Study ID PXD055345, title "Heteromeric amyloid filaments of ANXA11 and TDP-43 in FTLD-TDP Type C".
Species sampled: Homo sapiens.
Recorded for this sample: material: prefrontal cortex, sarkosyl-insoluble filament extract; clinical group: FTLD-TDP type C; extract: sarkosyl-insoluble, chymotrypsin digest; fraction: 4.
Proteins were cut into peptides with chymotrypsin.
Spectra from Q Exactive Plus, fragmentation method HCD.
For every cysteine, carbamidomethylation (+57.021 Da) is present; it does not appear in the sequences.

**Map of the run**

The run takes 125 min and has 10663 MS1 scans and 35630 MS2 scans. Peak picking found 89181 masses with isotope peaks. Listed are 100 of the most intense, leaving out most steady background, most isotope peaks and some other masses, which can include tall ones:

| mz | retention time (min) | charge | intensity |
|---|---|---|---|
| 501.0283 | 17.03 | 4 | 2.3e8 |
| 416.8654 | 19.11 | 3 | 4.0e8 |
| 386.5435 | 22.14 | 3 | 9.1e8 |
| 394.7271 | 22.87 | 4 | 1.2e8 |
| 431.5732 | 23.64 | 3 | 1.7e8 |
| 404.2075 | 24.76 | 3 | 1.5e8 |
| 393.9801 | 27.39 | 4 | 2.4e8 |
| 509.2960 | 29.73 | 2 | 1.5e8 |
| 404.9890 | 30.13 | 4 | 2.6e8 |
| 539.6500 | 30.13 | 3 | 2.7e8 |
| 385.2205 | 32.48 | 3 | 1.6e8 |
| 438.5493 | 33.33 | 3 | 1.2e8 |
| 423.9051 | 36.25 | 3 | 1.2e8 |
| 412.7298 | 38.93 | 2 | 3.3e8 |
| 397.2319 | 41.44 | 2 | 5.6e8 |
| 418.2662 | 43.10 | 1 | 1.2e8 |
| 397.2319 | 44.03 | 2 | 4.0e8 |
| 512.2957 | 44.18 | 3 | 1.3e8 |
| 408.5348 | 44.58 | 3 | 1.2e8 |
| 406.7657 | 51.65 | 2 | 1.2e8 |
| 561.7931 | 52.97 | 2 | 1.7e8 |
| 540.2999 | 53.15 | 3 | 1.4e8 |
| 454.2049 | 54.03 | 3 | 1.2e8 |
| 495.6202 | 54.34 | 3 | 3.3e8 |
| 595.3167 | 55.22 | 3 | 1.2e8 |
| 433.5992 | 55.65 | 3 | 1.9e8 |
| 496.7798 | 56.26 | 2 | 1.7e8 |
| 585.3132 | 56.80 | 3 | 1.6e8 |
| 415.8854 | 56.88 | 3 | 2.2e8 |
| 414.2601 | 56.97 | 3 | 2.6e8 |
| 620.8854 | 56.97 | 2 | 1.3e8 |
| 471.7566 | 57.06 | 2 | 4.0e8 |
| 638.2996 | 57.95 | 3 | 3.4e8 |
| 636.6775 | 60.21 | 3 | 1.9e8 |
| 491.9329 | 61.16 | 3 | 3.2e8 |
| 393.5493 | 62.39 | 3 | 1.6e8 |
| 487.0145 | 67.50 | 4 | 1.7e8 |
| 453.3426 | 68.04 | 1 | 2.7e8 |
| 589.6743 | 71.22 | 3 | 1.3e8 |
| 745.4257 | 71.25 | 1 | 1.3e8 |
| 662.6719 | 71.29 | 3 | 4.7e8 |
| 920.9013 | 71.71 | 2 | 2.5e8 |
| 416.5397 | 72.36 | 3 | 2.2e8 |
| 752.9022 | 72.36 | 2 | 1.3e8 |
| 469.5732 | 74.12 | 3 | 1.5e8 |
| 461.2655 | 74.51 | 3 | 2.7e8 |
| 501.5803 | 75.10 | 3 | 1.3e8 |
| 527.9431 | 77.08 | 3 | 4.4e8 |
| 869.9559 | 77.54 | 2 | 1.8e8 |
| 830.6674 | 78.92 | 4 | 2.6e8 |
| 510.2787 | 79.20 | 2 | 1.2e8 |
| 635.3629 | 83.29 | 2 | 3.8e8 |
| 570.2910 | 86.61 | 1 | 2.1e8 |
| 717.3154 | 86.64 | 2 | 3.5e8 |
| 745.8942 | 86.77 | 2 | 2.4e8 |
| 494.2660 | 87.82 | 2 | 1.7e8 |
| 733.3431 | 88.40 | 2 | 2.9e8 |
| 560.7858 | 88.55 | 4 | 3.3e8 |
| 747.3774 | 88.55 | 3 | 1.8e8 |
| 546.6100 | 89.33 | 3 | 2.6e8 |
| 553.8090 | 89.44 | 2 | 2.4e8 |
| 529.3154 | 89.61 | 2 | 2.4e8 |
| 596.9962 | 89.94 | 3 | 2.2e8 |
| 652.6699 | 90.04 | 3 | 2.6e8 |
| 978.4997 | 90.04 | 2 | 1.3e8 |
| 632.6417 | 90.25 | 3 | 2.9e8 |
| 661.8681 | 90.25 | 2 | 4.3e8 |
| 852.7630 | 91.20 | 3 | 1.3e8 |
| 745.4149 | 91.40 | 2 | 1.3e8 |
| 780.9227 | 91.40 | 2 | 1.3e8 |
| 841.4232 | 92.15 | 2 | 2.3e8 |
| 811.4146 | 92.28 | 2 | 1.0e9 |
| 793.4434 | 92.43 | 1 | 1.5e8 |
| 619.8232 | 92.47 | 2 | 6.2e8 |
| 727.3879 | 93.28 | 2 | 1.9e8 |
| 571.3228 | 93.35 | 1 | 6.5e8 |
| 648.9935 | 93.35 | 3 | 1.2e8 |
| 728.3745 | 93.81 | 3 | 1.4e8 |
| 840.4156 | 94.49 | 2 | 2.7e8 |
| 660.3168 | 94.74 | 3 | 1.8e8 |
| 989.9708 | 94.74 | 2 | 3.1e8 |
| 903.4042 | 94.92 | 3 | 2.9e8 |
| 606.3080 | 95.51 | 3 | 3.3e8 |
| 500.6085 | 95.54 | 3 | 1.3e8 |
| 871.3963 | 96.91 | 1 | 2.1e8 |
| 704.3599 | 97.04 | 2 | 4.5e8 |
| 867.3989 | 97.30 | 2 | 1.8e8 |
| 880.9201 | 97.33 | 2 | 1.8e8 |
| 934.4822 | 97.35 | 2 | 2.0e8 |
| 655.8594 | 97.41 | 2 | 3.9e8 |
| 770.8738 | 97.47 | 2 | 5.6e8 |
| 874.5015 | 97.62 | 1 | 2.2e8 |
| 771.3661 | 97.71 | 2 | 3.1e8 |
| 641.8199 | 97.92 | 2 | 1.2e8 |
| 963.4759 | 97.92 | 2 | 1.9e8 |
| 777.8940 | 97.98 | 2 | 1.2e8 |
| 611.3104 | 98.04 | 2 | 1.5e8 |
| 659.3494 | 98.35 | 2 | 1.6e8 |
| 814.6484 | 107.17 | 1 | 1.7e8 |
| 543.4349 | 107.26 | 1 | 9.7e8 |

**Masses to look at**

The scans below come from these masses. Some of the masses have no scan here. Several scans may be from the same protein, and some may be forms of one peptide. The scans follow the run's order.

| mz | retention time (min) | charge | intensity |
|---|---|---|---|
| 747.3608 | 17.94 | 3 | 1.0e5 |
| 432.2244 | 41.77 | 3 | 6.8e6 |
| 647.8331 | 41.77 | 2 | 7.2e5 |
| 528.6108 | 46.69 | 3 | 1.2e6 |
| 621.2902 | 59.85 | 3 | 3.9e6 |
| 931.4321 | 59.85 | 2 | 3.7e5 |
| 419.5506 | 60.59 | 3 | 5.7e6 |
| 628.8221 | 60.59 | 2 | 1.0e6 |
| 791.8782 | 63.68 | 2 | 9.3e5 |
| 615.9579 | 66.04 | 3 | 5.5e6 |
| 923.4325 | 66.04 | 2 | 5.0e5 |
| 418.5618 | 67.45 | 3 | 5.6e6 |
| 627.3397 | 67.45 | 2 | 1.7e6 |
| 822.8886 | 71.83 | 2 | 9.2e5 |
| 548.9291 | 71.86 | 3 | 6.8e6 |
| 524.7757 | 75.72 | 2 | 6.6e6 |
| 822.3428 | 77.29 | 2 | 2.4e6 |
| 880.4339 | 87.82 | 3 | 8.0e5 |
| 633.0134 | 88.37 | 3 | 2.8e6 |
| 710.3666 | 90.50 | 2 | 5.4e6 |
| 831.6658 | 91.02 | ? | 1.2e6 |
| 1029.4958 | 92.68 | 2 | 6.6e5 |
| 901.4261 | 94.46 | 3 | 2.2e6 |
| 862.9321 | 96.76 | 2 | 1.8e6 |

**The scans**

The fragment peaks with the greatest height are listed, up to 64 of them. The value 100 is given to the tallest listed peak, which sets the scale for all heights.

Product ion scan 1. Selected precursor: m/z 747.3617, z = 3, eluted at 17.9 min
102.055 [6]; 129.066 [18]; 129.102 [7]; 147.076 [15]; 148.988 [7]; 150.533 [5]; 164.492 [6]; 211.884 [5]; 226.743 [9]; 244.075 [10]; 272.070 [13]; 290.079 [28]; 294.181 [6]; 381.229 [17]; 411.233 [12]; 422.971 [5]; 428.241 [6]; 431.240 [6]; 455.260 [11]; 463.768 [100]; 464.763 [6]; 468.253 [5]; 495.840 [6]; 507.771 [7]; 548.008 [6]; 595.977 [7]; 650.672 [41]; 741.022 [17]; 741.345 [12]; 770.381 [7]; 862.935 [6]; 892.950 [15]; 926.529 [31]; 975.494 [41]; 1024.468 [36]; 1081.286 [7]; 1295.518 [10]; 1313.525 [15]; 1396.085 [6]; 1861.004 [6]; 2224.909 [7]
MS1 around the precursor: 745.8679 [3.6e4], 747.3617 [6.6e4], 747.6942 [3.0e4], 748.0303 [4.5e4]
Annotated peaks: 294.181: y2; 431.240: y3; 926.529: y7; 463.768: y7^2; 770.381: y13^2; 862.935: y15^2; 975.494: y18^2; 290.079: b2; 1313.525: b13; 455.260: y7-NH3^2; 272.070: b2-H2O; 1295.518: b13-H2O; 102.055: a1; 741.022: precursor-H2O^3; 741.345: precursor-NH3^3; 129.066: int(GA); 411.233: int(KGPQ); 468.253: int(PGAGKG)
Ranking:
1) ECPGAGKGPQTDDPRNKHKF via the M+1 peak (prob. 90%)

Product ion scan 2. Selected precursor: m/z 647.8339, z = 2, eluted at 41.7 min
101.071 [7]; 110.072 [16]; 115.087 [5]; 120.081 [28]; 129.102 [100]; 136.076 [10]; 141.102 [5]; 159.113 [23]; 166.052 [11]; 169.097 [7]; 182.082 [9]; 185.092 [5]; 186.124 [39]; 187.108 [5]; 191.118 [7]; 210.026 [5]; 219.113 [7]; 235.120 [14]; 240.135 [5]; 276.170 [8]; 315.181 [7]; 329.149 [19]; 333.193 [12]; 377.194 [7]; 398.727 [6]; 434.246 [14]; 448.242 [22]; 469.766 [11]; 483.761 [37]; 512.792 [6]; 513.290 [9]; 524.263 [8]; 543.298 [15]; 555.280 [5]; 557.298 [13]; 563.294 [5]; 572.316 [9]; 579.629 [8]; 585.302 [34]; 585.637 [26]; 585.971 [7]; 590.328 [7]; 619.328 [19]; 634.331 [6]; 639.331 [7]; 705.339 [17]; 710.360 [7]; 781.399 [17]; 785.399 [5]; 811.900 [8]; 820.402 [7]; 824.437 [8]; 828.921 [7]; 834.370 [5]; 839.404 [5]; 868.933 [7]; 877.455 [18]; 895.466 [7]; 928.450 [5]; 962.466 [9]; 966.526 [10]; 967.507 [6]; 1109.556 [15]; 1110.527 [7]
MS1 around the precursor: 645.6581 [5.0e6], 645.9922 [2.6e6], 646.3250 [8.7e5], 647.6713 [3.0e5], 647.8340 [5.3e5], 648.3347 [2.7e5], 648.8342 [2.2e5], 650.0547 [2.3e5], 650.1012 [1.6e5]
Annotated peaks: 182.082: y1; 329.149: y2; 705.339: y6; 834.370: y7; 962.466: y8; 1109.556: y9; 555.280: y9^2; 619.328: y10^2; 186.124: b2; 333.193: b3; 590.328: b5; 824.437: b7; 895.466: b8; 448.242: b8^2; 966.526: b9; 483.761: b9^2; 557.298: b10^2; 169.097: b2-NH3; 315.181: b3-H2O; 572.316: b5-H2O; 877.455: b8-H2O; 639.331: precursor-NH3^2; 191.118: int(AF-CO); 219.113: int(AF); 235.120: int(PH); 276.170: int(KF); 377.194: int(PHAA); 524.263: int(PHAAF); 110.072: imm. H; 120.081: imm. F; 136.076: imm. Y
Ranking:
1) GKFKEPHAAFY (prob. 99%)

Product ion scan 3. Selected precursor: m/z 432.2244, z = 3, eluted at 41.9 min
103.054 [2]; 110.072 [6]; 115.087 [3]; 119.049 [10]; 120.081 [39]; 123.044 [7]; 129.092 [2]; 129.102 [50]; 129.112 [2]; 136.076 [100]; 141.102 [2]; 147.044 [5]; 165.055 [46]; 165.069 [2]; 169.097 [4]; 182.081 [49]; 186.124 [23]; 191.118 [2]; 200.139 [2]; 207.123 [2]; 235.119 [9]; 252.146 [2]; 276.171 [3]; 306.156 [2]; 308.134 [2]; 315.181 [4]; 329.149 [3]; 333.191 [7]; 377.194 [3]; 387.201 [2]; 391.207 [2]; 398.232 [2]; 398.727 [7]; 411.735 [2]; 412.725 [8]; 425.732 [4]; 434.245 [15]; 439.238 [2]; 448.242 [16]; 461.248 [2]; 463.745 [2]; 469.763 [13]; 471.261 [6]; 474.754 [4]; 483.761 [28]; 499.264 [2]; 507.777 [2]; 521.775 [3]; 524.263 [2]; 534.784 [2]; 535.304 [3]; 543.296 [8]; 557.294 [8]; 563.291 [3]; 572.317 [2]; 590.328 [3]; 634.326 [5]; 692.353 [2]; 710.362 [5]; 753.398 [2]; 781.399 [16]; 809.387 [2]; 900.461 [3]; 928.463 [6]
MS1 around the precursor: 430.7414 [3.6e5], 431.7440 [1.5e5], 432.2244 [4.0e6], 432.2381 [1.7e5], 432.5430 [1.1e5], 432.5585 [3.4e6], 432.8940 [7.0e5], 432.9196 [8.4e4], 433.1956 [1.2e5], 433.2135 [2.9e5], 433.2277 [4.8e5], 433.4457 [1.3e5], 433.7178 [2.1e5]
The same neutral mass as scan 2, in a different charge state and at about the same time. Shared peaks include that scan's b2, b3, b5, b8^2, b9^2, b10^2, y1 and y2.
Annotated peaks: 182.081: y1; 329.149: y2; 186.124: b2; 333.191: b3; 590.328: b5; 412.725: b7^2; 448.242: b8^2; 483.761: b9^2; 557.294: b10^2; 169.097: b2-NH3; 315.181: b3-H2O; 572.317: b5-H2O; 439.238: b8-H2O^2; 474.754: b9-H2O^2; 207.123: int(PH-CO); 235.119: int(PH); 276.171: int(KF); 306.156: int(PHA); 377.194: int(PHAA); 524.263: int(PHAAF); 110.072: imm. H; 120.081: imm. F; 136.076: imm. Y
Ranking:
1) GKFKEPHAAFY (prob. 99%)

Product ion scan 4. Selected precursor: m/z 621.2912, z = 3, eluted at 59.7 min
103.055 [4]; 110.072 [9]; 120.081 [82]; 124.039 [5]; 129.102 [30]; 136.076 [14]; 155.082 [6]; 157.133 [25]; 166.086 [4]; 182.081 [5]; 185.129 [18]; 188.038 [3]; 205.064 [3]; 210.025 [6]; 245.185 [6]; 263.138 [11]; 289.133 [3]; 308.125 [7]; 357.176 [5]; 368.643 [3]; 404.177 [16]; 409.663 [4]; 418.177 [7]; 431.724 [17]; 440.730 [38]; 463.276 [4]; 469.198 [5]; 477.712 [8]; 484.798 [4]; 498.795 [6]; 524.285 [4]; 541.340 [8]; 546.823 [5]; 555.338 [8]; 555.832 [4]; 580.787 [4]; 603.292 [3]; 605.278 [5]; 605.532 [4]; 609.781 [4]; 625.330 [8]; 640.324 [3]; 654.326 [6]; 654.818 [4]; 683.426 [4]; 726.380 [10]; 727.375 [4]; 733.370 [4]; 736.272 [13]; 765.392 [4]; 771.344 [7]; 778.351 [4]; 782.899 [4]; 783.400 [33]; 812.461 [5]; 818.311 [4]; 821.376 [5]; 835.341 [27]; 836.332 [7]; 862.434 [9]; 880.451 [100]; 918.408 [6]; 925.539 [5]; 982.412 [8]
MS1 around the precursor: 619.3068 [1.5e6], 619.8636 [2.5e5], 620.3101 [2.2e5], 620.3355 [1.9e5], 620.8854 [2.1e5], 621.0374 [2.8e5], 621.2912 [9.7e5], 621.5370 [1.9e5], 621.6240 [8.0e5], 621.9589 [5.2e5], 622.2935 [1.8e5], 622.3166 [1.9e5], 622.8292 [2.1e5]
Annotated peaks: 166.086: y1; 524.285: y4; 625.330: y5; 726.380: y6; 783.400: y7; 880.451: y8; 440.730: y8^2; 205.064: b2; 736.272: b6; 368.643: b6^2; 835.341: b7; 418.177: b7^2; 982.412: b8; 765.392: y7-H2O; 862.434: y8-H2O; 431.724: y8-H2O^2; 771.344: b7-CH4SO; 818.311: b7-NH3; 409.663: b7-NH3^2; 918.408: b8-CH4SO; 155.082: int(PG); 289.133: int(CK); 357.176: int(PGTT); 120.081: imm. F
Ranking:
1) GM(+15.99)CKENVFPGTTTRTF (prob. 99%)

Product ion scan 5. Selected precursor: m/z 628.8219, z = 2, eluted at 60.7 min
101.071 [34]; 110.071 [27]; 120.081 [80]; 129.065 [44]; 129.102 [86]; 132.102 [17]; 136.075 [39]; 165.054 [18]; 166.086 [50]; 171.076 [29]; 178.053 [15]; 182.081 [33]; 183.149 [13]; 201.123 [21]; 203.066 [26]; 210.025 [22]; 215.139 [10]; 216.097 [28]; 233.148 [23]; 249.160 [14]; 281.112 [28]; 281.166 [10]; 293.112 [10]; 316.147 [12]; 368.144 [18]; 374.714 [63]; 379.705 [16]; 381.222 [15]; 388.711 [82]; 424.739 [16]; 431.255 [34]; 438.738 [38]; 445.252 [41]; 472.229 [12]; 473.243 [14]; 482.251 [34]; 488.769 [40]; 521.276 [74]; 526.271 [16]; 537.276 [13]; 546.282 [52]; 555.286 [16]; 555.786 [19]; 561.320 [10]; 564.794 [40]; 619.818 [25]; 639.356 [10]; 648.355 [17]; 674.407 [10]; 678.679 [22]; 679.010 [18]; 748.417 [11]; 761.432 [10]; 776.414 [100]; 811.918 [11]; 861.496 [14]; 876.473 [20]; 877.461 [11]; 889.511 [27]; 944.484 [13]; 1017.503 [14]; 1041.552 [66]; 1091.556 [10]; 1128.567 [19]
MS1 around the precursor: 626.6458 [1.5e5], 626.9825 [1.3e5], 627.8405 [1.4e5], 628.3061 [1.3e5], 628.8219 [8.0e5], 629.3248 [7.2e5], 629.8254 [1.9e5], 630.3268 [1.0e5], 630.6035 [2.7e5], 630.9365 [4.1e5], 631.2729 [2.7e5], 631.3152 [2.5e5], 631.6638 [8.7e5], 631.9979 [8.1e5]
Annotated peaks: 166.086: y1; 281.112: y2; 368.144: y3; 944.484: y8; 1041.552: y9; 521.276: y9^2; 1128.567: y10; 564.794: y10^2; 129.065: b2; 216.097: b3; 526.271: b6; 639.356: b7; 776.414: b8; 388.711: b8^2; 445.252: b9^2; 488.769: b10^2; 1091.556: b11; 546.282: b11^2; 555.786: y10-H2O^2; 379.705: b8-H2O^2; 537.276: b11-H2O^2; 101.071: a2; 748.417: a8; 619.818: precursor-H2O^2; 201.123: int(IS); 203.066: int(SD); 316.147: int(ISD); 561.320: int(PGRLH); 674.407: int(PGRLHI); 110.071: imm. H; 120.081: imm. F
Ranking:
1) GASPGRLHISDF (prob. 99%)

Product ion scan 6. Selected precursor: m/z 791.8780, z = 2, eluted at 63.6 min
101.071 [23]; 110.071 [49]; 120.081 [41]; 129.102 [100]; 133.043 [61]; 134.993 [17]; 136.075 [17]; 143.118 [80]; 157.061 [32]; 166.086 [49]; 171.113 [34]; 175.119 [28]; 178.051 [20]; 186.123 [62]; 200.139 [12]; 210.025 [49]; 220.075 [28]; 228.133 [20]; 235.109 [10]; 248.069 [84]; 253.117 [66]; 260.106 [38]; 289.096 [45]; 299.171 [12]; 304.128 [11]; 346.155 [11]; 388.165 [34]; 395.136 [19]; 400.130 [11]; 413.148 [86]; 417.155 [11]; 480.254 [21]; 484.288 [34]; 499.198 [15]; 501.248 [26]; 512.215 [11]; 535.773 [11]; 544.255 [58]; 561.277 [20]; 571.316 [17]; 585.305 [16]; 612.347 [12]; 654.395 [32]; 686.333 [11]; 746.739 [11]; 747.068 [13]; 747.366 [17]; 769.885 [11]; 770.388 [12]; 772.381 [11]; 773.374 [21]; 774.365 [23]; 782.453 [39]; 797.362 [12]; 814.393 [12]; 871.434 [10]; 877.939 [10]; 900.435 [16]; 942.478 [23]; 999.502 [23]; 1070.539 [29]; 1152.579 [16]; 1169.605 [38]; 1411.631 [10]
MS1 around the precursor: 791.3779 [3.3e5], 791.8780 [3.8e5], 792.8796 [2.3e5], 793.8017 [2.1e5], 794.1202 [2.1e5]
Annotated peaks: 166.086: y1; 253.117: y2; 413.148: y3; 512.215: y4; 1411.631: y12; 171.113: b2; 228.133: b3; 484.288: b5; 654.395: b7; 782.453: b8; 942.478: b9; 1070.539: b10; 535.773: b10^2; 1169.605: b11; 585.305: b11^2; 235.109: y2-H2O; 395.136: y3-H2O; 1152.579: b11-NH3; 143.118: a2; 200.139: a3; 299.171: int(QGL); 388.165: int(CQV); 417.155: int(QCQ); 101.071: imm. Q; 120.081: imm. F; 133.043: imm. C(cam)
Ranking:
1) GIGKQGLQCQVCSF via the M+1 peak (prob. 99%)

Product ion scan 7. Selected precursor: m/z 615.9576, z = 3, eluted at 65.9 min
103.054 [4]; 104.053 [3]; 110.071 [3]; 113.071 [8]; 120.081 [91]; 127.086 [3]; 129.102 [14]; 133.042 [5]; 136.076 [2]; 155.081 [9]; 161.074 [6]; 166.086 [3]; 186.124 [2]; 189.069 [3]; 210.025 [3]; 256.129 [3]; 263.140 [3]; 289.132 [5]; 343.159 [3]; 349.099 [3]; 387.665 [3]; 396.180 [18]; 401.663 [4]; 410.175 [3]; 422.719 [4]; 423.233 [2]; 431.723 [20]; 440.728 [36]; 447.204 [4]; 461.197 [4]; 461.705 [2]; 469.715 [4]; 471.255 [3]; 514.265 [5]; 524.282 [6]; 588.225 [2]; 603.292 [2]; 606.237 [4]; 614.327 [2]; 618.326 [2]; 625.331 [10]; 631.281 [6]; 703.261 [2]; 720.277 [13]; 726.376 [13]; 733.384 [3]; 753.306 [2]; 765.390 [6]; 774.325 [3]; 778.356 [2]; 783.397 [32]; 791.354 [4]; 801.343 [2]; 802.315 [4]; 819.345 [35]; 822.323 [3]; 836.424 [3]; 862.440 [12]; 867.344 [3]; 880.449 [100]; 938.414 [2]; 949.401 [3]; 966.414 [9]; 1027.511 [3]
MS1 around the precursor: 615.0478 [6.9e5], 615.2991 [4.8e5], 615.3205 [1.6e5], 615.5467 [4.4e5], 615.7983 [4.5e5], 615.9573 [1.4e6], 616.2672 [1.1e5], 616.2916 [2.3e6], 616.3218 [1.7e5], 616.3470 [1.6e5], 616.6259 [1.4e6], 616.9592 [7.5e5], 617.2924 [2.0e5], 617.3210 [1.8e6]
Against scan 4, this peptide measures about 16.00 Da lighter. Shared peaks include scan 4's y1, y4, y5, y6, y7, y8 and y8^2. Moved by the same mass, divided by the ion's charge: that scan's b2 to 189.069, b6 to 720.277, b7 to 819.345, b7^2 to 410.175, b8 to 966.414.
Annotated peaks: 166.086: y1; 423.233: y3; 524.282: y4; 625.331: y5; 726.376: y6; 783.397: y7; 880.449: y8; 440.728: y8^2; 1027.511: y9; 514.265: y9^2; 189.069: b2; 349.099: b3; 606.237: b5; 720.277: b6; 819.345: b7; 410.175: b7^2; 966.414: b8; 765.390: y7-H2O; 862.440: y8-H2O; 431.723: y8-H2O^2; 588.225: b5-H2O; 801.343: b7-H2O; 802.315: b7-NH3; 401.663: b7-NH3^2; 161.074: a2; 791.354: a7; 938.414: a8; 127.086: int(PG-CO); 155.081: int(PG); 256.129: int(PGT); 289.132: int(CK); 343.159: int(ENV); 471.255: int(KENV); 614.327: int(PGTTTR); 104.053: imm. M; 120.081: imm. F; 133.042: imm. C(cam)
Ranking:
1) GMCKENVFPGTTTRTF (prob. 99%)

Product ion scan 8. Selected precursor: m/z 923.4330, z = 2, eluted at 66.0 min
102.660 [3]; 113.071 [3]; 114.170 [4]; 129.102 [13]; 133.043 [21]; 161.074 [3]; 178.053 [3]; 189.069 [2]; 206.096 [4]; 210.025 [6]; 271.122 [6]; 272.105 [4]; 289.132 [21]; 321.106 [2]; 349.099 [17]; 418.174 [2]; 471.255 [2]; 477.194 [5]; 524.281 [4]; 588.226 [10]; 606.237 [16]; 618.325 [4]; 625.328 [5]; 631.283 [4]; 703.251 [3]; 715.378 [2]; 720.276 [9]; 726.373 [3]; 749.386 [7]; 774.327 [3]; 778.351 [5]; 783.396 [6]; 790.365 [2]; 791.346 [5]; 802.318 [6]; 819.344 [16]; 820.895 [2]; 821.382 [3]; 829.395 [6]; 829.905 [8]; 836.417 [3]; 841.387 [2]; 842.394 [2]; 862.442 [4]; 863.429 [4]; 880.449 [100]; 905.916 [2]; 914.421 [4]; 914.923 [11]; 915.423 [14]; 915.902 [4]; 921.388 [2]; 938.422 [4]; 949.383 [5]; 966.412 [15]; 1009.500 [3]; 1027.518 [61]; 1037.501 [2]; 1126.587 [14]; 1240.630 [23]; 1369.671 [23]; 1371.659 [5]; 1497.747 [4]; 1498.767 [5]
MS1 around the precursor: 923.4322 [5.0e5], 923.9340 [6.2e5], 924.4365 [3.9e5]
The same neutral mass as scan 7, at another charge and at about the same time. The peaks in common include that scan's b7, b8, y4, y5, y6, y7, y8 and y9.
Annotated peaks: 524.281: y4; 625.328: y5; 726.373: y6; 783.396: y7; 880.449: y8; 1027.518: y9; 1126.587: y10; 1240.630: y11; 1369.671: y12; 749.386: y13^2; 829.395: y14^2; 189.069: b2; 349.099: b3; 477.194: b4; 606.237: b5; 720.276: b6; 819.344: b7; 966.412: b8; 790.365: b14^2; 862.442: y8-H2O; 863.429: y8-NH3; 1009.500: y9-H2O; 820.895: y14-NH3^2; 588.226: b5-H2O; 703.251: b6-NH3; 802.318: b7-NH3; 949.383: b8-NH3; 161.074: a2; 321.106: a3; 791.346: a7; 938.422: a8; 914.421: precursor-H2O^2; 914.923: precursor-NH3^2; 289.132: int(CK); 418.174: int(CKE); 471.255: int(KENV); 133.043: imm. C(cam); 915.423: precursor-NH3^2+i
Ranking:
1) GMCKENVFPGTTTRTF (prob. 99%)

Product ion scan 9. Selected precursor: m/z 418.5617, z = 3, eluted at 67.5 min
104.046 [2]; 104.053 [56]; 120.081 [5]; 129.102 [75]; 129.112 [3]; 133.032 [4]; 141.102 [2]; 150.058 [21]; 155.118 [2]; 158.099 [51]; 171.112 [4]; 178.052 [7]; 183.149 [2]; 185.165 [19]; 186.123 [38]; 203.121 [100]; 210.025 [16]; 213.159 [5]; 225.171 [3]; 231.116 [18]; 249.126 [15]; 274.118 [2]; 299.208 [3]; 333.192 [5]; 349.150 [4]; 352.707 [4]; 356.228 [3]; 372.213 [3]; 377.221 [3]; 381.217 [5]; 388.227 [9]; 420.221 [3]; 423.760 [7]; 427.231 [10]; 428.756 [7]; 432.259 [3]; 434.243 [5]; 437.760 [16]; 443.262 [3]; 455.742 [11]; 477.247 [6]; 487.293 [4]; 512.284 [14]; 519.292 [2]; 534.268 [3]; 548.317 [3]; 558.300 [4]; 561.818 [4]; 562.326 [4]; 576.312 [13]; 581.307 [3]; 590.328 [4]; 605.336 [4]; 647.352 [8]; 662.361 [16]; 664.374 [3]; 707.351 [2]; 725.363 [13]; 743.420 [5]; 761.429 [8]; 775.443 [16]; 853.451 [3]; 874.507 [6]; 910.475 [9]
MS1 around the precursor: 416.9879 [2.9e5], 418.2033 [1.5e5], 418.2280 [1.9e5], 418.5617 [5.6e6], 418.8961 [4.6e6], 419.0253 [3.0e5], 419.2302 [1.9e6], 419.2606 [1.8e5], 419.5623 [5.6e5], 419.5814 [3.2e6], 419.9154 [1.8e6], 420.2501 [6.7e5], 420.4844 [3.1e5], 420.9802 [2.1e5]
Annotated peaks: 150.058: y1; 249.126: y2; 377.221: y3; 434.243: y4; 581.307: y5; 725.363: y7; 853.451: y8; 427.231: y8^2; 910.475: y9; 455.742: y9^2; 512.284: y10^2; 561.818: y11^2; 231.116: b2; 707.351: y7-H2O; 203.121: a2; 171.112: int(LG); 185.165: int(VL-CO); 186.123: int(GK); 213.159: int(VL); 299.208: int(LGK); 333.192: int(FGK); 349.150: int(GSFG); 356.228: int(LGKG); 420.221: int(KGSF); 432.259: int(FGKV); 104.053: imm. M; 120.081: imm. F
Ranking:
1) MVLGKGSFGKVM (prob. 99%)

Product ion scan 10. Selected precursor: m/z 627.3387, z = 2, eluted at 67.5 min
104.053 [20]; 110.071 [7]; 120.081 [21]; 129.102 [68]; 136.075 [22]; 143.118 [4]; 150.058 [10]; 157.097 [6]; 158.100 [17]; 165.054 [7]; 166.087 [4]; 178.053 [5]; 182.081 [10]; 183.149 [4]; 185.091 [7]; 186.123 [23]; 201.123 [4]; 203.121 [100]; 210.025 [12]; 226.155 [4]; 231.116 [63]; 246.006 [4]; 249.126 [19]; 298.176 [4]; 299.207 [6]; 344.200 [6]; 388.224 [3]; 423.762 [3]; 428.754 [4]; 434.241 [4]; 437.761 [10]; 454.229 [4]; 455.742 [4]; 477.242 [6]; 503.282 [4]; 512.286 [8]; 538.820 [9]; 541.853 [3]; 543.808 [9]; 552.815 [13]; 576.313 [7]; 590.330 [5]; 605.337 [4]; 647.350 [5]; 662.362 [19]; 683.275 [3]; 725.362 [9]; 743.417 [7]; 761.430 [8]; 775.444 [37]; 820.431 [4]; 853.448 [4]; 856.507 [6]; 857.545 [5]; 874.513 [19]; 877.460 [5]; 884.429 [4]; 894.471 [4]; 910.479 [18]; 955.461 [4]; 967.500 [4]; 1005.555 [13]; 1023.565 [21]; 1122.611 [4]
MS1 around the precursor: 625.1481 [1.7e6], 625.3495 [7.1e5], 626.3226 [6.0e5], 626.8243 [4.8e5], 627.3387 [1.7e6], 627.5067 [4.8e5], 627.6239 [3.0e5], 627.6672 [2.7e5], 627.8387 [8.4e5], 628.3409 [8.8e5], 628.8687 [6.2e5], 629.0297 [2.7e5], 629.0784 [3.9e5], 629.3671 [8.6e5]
The same neutral mass as scan 9, at another charge and at about the same time. Recurring here: scan 9's y1, y2, y4, y7, y8, y9, y9^2 and y10^2.
Annotated peaks: 150.058: y1; 249.126: y2; 434.241: y4; 725.362: y7; 853.448: y8; 910.479: y9; 455.742: y9^2; 1023.565: y10; 512.286: y10^2; 231.116: b2; 344.200: b3; 820.431: b8; 877.460: b9; 1005.555: b10; 503.282: b10^2; 552.815: b11^2; 543.808: b11-H2O^2; 203.121: a2; 186.123: int(GK); 299.207: int(LGK); 104.053: imm. M; 120.081: imm. F
Ranking:
1) MVLGKGSFGKVM (prob. 99%)

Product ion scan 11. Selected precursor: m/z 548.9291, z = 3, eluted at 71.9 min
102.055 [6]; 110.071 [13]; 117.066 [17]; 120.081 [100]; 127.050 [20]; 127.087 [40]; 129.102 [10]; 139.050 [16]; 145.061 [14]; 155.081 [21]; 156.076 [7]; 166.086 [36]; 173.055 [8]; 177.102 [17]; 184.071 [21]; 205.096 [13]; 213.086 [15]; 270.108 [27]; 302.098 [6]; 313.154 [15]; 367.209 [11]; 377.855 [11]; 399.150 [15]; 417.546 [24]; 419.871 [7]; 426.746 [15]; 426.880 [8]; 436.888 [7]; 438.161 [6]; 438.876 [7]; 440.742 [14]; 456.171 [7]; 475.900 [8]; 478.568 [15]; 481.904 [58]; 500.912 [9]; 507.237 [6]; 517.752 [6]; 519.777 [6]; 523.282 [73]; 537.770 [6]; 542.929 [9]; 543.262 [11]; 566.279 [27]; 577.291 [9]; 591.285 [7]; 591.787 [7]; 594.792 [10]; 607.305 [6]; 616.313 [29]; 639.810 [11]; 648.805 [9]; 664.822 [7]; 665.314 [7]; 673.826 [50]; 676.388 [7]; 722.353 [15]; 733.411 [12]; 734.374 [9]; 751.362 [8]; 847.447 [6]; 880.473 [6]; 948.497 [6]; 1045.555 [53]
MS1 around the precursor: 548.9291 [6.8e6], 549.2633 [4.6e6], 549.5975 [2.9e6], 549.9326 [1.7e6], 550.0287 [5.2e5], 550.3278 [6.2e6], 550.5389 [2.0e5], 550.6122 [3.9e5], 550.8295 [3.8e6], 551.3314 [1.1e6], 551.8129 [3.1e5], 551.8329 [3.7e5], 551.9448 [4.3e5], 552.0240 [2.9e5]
Annotated peaks: 166.086: y1; 313.154: y2; 507.237: y4; 734.374: y6; 847.447: y7; 948.497: y8; 1045.555: y9; 523.282: y9^2; 616.313: y11^2; 673.826: y12^2; 722.353: y13^2; 481.904: y13^3; 500.912: y14^3; 145.061: b2; 607.305: y11-H2O^2; 664.822: y12-H2O^2; 665.314: y12-NH3^2; 127.050: b2-H2O; 184.071: b3-H2O; 117.066: a2; 542.929: precursor-H2O^3; 127.087: int(GP-CO); 155.081: int(GP); 173.055: int(DG); 177.102: int(GF-CO); 205.096: int(GF); 213.086: int(PD); 270.108: int(GPD); 302.098: int(DGE); 399.150: int(PDGE); 676.388: int(PTIRAH); 102.055: imm. E; 110.071: imm. H; 120.081: imm. F; 543.262: precursor-H2O^3+i
Ranking:
1) GSGPDGEPTIRAHGFF (prob. 99%)

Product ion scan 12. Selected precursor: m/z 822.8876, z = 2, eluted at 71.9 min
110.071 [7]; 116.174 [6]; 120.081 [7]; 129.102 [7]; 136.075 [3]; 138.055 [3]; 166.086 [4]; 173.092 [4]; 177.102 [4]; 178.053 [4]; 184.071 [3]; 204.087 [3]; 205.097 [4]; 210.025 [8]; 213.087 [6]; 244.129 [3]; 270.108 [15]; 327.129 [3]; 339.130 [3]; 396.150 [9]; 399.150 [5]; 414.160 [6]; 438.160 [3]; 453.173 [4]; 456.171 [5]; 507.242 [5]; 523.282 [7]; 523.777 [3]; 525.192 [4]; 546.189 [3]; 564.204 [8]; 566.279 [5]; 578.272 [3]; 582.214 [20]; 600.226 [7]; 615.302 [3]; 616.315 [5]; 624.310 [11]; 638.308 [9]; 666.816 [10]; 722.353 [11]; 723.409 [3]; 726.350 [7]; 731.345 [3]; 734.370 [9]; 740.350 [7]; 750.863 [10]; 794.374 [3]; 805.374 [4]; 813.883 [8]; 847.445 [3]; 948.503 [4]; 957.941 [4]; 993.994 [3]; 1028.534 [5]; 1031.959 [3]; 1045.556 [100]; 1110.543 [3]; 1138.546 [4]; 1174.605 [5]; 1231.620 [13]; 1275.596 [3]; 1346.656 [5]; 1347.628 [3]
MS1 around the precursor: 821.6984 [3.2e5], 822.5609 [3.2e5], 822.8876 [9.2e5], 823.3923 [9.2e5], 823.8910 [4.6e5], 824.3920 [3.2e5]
Same neutral mass as scan 11, at another charge and at about the same time. Shared peaks include scan 11's y1, y6, y7, y8, y9, y9^2, y11^2 and y13^2.
Annotated peaks: 166.086: y1; 578.272: y5; 734.370: y6; 847.445: y7; 948.503: y8; 1045.556: y9; 523.282: y9^2; 1174.605: y10; 1231.620: y11; 616.315: y11^2; 1346.656: y12; 722.353: y13^2; 750.863: y14^2; 794.374: y15^2; 414.160: b5; 600.226: b7; 1138.546: b12; 1275.596: b13; 638.308: b13^2; 666.816: b14^2; 740.350: b15^2; 1028.534: y9-NH3; 184.071: b3-H2O; 396.150: b5-H2O; 453.173: b6-H2O; 582.214: b7-H2O; 731.345: b15-H2O^2; 813.883: precursor-H2O^2; 177.102: int(GF-CO); 205.097: int(GF); 213.087: int(PD); 270.108: int(GPD); 327.129: int(GPDG); 399.150: int(PDGE); 110.071: imm. H; 120.081: imm. F
Ranking:
1) GSGPDGEPTIRAHGFF (prob. 99%)

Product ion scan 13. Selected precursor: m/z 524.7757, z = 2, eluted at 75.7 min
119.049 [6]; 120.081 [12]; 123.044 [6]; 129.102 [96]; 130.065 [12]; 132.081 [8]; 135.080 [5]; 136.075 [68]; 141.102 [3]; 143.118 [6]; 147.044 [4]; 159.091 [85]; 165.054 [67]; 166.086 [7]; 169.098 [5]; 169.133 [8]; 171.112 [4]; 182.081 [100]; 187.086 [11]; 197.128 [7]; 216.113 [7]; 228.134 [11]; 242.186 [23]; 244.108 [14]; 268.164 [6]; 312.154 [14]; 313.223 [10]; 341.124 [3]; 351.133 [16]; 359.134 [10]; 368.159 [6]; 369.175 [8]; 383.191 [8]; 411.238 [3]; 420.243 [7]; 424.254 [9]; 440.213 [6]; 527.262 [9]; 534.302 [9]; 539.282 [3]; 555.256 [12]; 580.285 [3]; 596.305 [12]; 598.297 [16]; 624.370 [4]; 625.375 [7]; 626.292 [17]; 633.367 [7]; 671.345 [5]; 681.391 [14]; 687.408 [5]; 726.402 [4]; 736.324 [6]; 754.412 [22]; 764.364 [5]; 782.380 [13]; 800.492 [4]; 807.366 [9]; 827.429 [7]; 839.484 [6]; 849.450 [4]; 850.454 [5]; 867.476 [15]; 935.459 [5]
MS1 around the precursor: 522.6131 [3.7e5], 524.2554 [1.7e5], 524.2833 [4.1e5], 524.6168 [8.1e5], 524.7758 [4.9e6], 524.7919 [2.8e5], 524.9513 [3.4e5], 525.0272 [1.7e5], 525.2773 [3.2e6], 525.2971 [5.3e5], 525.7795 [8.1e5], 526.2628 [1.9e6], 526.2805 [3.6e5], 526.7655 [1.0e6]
Annotated peaks: 182.081: y1; 368.159: y2; 736.324: y6; 807.366: y7; 935.459: y8; 242.186: b2; 313.223: b3; 624.370: b6; 681.391: b7; 867.476: b8; 197.128: b4-NH3^2; 268.164: int(APV); 312.154: int(PVD); 359.134: int(DGW); 369.175: int(PVDG); 383.191: int(APVD); 555.256: int(PVDGW); 136.075: imm. Y; 159.091: imm. W
Ranking:
1) LKAPVDGWY (prob. 95%)

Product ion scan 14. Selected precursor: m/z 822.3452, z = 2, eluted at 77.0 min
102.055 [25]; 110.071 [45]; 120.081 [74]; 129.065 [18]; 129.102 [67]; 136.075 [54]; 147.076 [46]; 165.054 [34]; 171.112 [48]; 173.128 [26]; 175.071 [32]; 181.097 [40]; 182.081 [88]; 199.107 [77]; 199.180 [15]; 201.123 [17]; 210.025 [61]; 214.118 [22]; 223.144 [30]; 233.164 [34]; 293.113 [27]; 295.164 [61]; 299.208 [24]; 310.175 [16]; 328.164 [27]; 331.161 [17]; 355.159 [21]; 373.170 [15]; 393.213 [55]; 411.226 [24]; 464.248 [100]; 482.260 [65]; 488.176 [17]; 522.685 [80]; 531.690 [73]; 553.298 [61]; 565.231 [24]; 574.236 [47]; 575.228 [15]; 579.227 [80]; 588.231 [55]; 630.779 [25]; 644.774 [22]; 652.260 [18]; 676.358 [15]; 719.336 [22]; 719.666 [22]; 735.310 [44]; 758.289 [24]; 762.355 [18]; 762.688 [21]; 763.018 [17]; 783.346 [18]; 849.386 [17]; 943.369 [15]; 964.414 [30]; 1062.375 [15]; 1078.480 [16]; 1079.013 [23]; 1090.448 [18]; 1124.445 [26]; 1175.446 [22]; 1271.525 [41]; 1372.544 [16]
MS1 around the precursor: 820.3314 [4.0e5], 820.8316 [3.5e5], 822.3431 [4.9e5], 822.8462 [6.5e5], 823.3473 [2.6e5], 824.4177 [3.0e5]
Annotated peaks: 182.081: y1; 295.164: y2; 849.386: y7; 964.414: y8; 1124.445: y9; 1271.525: y10; 735.310: y12^2; 175.071: b2; 373.170: b4; 355.159: b4-H2O; 147.076: a2; 758.289: int(PTFCDH); 110.071: imm. H; 120.081: imm. F; 136.075: imm. Y
Ranking:
1) SSPTFCDHCGSLLY (prob. 99%)

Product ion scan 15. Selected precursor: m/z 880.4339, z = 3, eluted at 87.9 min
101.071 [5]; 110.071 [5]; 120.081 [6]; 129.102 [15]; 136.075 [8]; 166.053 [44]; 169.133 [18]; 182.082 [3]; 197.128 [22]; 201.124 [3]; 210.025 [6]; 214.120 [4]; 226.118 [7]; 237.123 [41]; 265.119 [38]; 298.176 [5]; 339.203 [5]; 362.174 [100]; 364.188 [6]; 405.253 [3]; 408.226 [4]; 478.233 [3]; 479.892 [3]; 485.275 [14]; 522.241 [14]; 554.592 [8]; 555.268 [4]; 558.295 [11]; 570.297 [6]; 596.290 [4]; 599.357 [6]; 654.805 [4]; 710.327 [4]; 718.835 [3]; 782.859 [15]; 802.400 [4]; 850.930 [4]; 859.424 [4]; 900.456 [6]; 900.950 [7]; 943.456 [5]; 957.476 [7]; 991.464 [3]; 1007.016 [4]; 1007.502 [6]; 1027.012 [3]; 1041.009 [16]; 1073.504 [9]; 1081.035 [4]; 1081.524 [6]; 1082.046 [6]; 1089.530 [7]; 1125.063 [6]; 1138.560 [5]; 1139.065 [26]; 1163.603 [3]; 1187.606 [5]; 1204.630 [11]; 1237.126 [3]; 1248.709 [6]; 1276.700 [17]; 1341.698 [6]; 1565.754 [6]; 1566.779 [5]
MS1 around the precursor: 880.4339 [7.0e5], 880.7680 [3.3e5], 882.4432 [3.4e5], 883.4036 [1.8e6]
Annotated peaks: 166.053: y1; 362.174: y3; 558.295: y5; 1081.035: y20^2; 265.119: b2; 364.188: b3; 478.233: b4; 1073.504: b9; 991.464: b18^2; 1041.009: b19^2; 1089.530: b20^2; 1139.065: b21^2; 1187.606: b22^2; 1237.126: b23^2; 201.124: y2-CH4SO; 298.176: y3-CH4SO; 237.123: a2; 169.133: int(PV-CO); 197.128: int(PV); 214.120: int(VN); 110.071: imm. H; 120.081: imm. F; 136.075: imm. Y
Ranking:
1) TYVNPDFVHPDARSPTSPVPVPVM(+15.99) via the M+1 peak (prob. 90%)

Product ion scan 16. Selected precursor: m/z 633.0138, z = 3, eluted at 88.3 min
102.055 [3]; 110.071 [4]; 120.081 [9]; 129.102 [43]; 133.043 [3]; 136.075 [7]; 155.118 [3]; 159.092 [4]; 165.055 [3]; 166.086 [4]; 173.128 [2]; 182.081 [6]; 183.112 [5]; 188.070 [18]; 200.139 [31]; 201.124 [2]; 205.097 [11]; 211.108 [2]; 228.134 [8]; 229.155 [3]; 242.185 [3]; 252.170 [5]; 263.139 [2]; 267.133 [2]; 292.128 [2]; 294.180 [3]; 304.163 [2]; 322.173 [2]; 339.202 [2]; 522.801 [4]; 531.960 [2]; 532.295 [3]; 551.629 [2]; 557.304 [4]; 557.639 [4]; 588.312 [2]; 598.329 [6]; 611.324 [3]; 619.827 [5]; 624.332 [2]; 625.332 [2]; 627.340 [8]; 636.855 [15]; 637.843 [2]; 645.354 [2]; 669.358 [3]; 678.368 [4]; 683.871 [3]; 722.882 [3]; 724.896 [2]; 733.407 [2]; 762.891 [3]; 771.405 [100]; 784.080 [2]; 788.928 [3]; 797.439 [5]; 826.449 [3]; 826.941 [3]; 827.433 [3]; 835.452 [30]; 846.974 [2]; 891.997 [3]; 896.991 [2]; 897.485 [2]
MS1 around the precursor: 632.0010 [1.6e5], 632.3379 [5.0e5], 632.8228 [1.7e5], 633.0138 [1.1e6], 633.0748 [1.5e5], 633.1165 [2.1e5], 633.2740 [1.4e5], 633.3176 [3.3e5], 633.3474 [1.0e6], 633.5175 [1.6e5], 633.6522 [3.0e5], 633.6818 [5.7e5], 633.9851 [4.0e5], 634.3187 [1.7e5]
Annotated peaks: 205.097: y1; 304.163: y2; 522.801: y8^2; 636.855: y10^2; 722.882: y12^2; 771.405: y13^2; 835.452: y14^2; 557.304: y14^3; 891.997: y15^2; 228.134: b2; 625.332: b6; 797.439: b14^2; 846.974: b15^2; 762.891: y13-NH3^2; 826.449: y14-H2O^2; 826.941: y14-NH3^2; 211.108: b2-NH3; 339.202: b3-NH3; 788.928: b14-NH3^2; 200.139: a2; 627.340: precursor-NH3^3; 173.128: int(LS-CO); 183.112: int(LS-H2O); 201.124: int(LS); 242.185: int(LK); 102.055: imm. E; 159.092: imm. W; 557.639: y14^3+i
Ranking:
1) NLKPGDVERRLSVEVW (prob. 99%)

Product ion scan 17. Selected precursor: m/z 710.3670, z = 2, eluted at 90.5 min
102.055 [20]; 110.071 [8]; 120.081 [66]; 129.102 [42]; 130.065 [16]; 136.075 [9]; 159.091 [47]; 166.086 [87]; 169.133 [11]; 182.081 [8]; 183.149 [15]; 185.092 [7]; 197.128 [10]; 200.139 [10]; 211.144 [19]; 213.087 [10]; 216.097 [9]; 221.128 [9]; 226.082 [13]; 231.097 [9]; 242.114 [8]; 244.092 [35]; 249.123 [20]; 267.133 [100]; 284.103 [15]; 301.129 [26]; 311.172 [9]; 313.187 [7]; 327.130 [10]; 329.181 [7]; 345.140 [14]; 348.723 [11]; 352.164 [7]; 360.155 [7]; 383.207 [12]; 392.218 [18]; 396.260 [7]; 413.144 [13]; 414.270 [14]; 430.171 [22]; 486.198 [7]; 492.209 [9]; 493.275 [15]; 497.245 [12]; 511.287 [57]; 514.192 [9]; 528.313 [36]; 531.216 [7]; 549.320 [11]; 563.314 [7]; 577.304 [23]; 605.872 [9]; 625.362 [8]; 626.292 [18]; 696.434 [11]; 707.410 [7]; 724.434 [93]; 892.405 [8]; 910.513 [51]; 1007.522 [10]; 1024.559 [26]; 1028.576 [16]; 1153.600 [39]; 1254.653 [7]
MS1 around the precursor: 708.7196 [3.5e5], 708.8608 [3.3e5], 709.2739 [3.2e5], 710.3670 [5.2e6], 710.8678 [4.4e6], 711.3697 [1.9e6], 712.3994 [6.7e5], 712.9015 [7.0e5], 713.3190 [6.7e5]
Annotated peaks: 166.086: y1; 267.133: y2; 200.139: b2; 414.270: b4; 528.313: b5; 625.362: b6; 313.187: b6^2; 724.434: b7; 910.513: b8; 1024.559: b9; 1153.600: b10; 577.304: b10^2; 1254.653: b11; 249.123: y2-H2O; 492.209: y4-H2O; 396.260: b4-H2O; 511.287: b5-NH3; 707.410: b7-NH3; 1007.522: b9-NH3; 169.133: int(PV-CO); 197.128: int(PV); 213.087: int(ET-H2O); 216.097: int(NE-CO); 226.082: int(NE-H2O); 231.097: int(ET); 244.092: int(NE); 301.129: int(WN); 311.172: int(NPV); 327.130: int(NET-H2O); 329.181: int(TLN); 345.140: int(NET); 383.207: int(PVW); 430.171: int(WNE); 531.216: int(WNET); 626.292: int(PVWNE); 102.055: imm. E; 120.081: imm. F; 159.091: imm. W
Ranking:
1) KATLNPVWNETF (prob. 99%)

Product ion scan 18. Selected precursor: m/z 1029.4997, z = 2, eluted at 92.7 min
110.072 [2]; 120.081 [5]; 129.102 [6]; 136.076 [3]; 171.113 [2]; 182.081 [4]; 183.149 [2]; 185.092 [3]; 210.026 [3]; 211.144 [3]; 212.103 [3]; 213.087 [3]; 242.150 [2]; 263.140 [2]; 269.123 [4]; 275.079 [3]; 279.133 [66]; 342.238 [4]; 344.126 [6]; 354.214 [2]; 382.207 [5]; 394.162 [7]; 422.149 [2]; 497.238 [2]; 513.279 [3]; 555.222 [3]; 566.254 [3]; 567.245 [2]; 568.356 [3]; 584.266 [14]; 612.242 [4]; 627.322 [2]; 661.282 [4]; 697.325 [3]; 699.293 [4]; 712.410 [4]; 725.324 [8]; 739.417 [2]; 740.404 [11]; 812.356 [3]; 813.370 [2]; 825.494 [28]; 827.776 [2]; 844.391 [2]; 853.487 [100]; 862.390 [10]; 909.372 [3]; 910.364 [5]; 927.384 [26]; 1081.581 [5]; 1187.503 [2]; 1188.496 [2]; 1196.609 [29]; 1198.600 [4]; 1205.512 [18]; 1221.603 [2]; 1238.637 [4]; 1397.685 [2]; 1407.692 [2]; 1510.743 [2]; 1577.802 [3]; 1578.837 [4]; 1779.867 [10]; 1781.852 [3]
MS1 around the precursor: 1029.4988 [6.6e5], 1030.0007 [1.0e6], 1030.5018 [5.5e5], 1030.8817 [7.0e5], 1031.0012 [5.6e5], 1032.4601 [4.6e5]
Annotated peaks: 182.081: y1; 279.133: y2; 394.162: y3; 862.390: y8; 1205.512: y11; 513.279: b5; 627.322: b6; 740.404: b7; 853.487: b8; 1081.581: b10; 1196.609: b11; 1407.692: b13; 1577.802: b15; 1779.867: b17; 1187.503: y11-H2O; 1188.496: y11-NH3; 129.102: a2; 712.410: a7; 825.494: a8; 171.113: int(GL); 183.149: int(IP-CO); 185.092: int(DP-CO); 211.144: int(IP); 212.103: int(PN); 213.087: int(DP); 269.123: int(PNG); 344.126: int(PMD); 382.207: int(PNGL); 555.222: int(PMDPN); 584.266: int(PNGLSD); 612.242: int(PMDPNG); 136.076: imm. Y
Ranking:
1) VGEARNLIPMDPNGLSDPY (prob. 99%)

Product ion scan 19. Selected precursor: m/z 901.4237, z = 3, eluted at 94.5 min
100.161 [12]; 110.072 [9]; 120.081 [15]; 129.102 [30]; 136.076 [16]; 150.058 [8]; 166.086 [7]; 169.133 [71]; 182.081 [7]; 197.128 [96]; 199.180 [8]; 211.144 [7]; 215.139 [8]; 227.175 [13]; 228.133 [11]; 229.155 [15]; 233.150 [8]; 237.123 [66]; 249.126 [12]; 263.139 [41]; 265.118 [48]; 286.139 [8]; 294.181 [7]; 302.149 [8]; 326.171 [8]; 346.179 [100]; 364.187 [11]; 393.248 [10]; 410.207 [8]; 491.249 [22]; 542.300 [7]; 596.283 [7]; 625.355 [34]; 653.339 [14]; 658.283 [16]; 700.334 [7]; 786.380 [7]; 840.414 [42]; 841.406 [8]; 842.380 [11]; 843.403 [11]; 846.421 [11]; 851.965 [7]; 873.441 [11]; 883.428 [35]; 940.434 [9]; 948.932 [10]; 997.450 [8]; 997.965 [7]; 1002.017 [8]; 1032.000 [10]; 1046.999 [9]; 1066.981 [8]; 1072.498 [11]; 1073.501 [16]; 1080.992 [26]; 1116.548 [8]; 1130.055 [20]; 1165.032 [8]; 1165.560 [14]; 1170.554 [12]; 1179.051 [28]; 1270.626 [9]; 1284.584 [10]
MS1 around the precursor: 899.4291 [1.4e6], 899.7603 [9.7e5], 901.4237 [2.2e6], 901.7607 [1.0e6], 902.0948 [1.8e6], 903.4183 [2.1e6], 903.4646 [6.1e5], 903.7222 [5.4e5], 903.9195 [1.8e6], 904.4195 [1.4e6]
Annotated peaks: 150.058: y1; 249.126: y2; 346.179: y3; 542.300: y5; 265.118: b2; 364.187: b3; 1073.501: b9; 1170.554: b10; 1080.992: b19^2; 1179.051: b21^2; 1032.000: b19-H3PO4^2; 1130.055: b21-H3PO4^2; 237.123: a2; 286.139: int(SPT); 294.181: int(PVP); 393.248: int(PVPV); 596.283: int(PDFVH); 110.072: imm. H; 120.081: imm. F; 136.076: imm. Y
Ranking:
1) TYVNPDFVHPDARSPTS(+79.97)PVPVPVM (prob. 45%)
2) TYVNPDFVHPDARS(+79.97)PTSPVPVPVM (prob. 35%)
3) TYVNPDFVHPDARSPT(+79.97)SPVPVPVM (prob. 5%)
Same sequence; the site is what is uncertain.

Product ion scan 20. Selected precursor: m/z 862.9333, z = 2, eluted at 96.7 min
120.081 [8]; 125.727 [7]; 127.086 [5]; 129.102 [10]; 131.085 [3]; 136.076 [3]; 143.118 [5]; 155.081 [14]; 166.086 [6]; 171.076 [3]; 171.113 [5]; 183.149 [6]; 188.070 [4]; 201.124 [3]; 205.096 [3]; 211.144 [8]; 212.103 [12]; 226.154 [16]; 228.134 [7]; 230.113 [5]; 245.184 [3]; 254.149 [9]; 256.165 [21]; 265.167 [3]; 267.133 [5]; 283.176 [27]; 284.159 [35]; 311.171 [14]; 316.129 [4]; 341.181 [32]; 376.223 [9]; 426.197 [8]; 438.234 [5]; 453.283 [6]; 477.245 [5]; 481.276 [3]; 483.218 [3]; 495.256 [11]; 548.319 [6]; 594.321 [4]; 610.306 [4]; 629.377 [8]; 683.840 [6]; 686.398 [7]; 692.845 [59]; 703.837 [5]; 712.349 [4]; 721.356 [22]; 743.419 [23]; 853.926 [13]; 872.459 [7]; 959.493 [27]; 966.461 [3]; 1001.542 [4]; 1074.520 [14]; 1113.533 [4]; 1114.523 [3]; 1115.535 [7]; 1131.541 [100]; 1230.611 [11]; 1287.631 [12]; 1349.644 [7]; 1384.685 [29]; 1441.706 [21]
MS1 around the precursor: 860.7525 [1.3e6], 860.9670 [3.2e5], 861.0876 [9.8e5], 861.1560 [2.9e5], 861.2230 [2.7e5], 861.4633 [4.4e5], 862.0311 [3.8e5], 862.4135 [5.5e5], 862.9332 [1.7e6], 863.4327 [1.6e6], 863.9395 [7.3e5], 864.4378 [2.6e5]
Annotated peaks: 166.086: y1; 376.223: y3; 629.377: y5; 686.398: y6; 743.419: y7; 872.459: y8; 959.493: y9; 1074.520: y10; 1131.541: y11; 1230.611: y12; 1287.631: y13; 1384.685: y14; 692.845: y14^2; 1441.706: y15; 721.356: y15^2; 171.076: b2; 284.159: b3; 341.181: b4; 438.234: b5; 495.256: b6; 594.321: b7; 1349.644: b15; 1113.533: y11-H2O; 1114.523: y11-NH3; 683.840: y14-H2O^2; 712.349: y15-H2O^2; 477.245: b6-H2O; 256.165: a3; 853.926: precursor-H2O^2; 127.086: int(GP-CO); 143.118: int(GL-CO); 155.081: int(GP); 171.113: int(GL); 183.149: int(PL-CO); 211.144: int(PL); 212.103: int(GPG); 228.134: int(GLG); 254.149: int(PGV); 311.171: int(GPGV); 426.197: int(PGVGD); 120.081: imm. F
Ranking:
1) (+42.01)-AGLGPGVGDSEGGPRPLF (prob. 99%)

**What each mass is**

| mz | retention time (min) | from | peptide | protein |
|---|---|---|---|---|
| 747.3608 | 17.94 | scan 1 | ECPGAGKGPQTDDPRNKHKF via the M+1 peak | PRKCG |
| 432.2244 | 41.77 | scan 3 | GKFKEPHAAFY | PRKCG |
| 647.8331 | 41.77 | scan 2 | GKFKEPHAAFY | PRKCG |
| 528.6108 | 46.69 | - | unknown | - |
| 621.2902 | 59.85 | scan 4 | GM(+15.99)CKENVFPGTTTRTF | PRKCG |
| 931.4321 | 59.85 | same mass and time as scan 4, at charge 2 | GM(+15.99)CKENVFPGTTTRTF | PRKCG |
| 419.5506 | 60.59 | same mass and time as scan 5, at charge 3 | GASPGRLHISDF | PRKCG |
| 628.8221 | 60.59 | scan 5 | GASPGRLHISDF | PRKCG |
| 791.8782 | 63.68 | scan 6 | GIGKQGLQCQVCSF via the M+1 peak | PRKCG |
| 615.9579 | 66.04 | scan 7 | GMCKENVFPGTTTRTF | PRKCG |
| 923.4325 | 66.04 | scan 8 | GMCKENVFPGTTTRTF | PRKCG |
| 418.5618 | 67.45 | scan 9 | MVLGKGSFGKVM | PRKCG (or a close relative) |
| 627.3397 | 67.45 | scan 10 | MVLGKGSFGKVM | PRKCG (or a close relative) |
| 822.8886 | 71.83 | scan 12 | GSGPDGEPTIRAHGFF | PRKCG |
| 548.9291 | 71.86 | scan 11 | GSGPDGEPTIRAHGFF | PRKCG |
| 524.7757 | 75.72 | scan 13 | LKAPVDGWY | PRKCG |
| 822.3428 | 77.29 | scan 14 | SSPTFCDHCGSLLY | PRKCG (or a close relative) |
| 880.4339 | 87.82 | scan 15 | TYVNPDFVHPDARSPTSPVPVPVM(+15.99) via the M+1 peak | PRKCG |
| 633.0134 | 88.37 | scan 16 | NLKPGDVERRLSVEVW | PRKCG |
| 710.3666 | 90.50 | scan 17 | KATLNPVWNETF | PRKCG |
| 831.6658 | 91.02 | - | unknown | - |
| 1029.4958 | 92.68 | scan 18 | VGEARNLIPMDPNGLSDPY | PRKCG |
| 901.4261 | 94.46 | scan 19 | TYVNPDFVHPDARSPTS(+79.97)PVPVPVM (site uncertain) | PRKCG |
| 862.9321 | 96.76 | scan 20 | (+42.01)-AGLGPGVGDSEGGPRPLF | PRKCG |

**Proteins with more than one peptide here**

- Scans 1, 2, 3, 4, 5, 6, 7, 8, 9, 10, 11, 12, 13, 14, 15, 16, 17, 18, 19 and 20: 14 peptides of Protein kinase C gamma type (PRKCG, P05129). These scans cover residues 2-19, 58-71, 84-103, 109-122, 177-195, 216-227, 230-245, 267-275, 340-351, 355-366, 450-460, 500-515, 599-614 and 674-697 of its 697 residues. 2 of the peptides could also come from a close relative.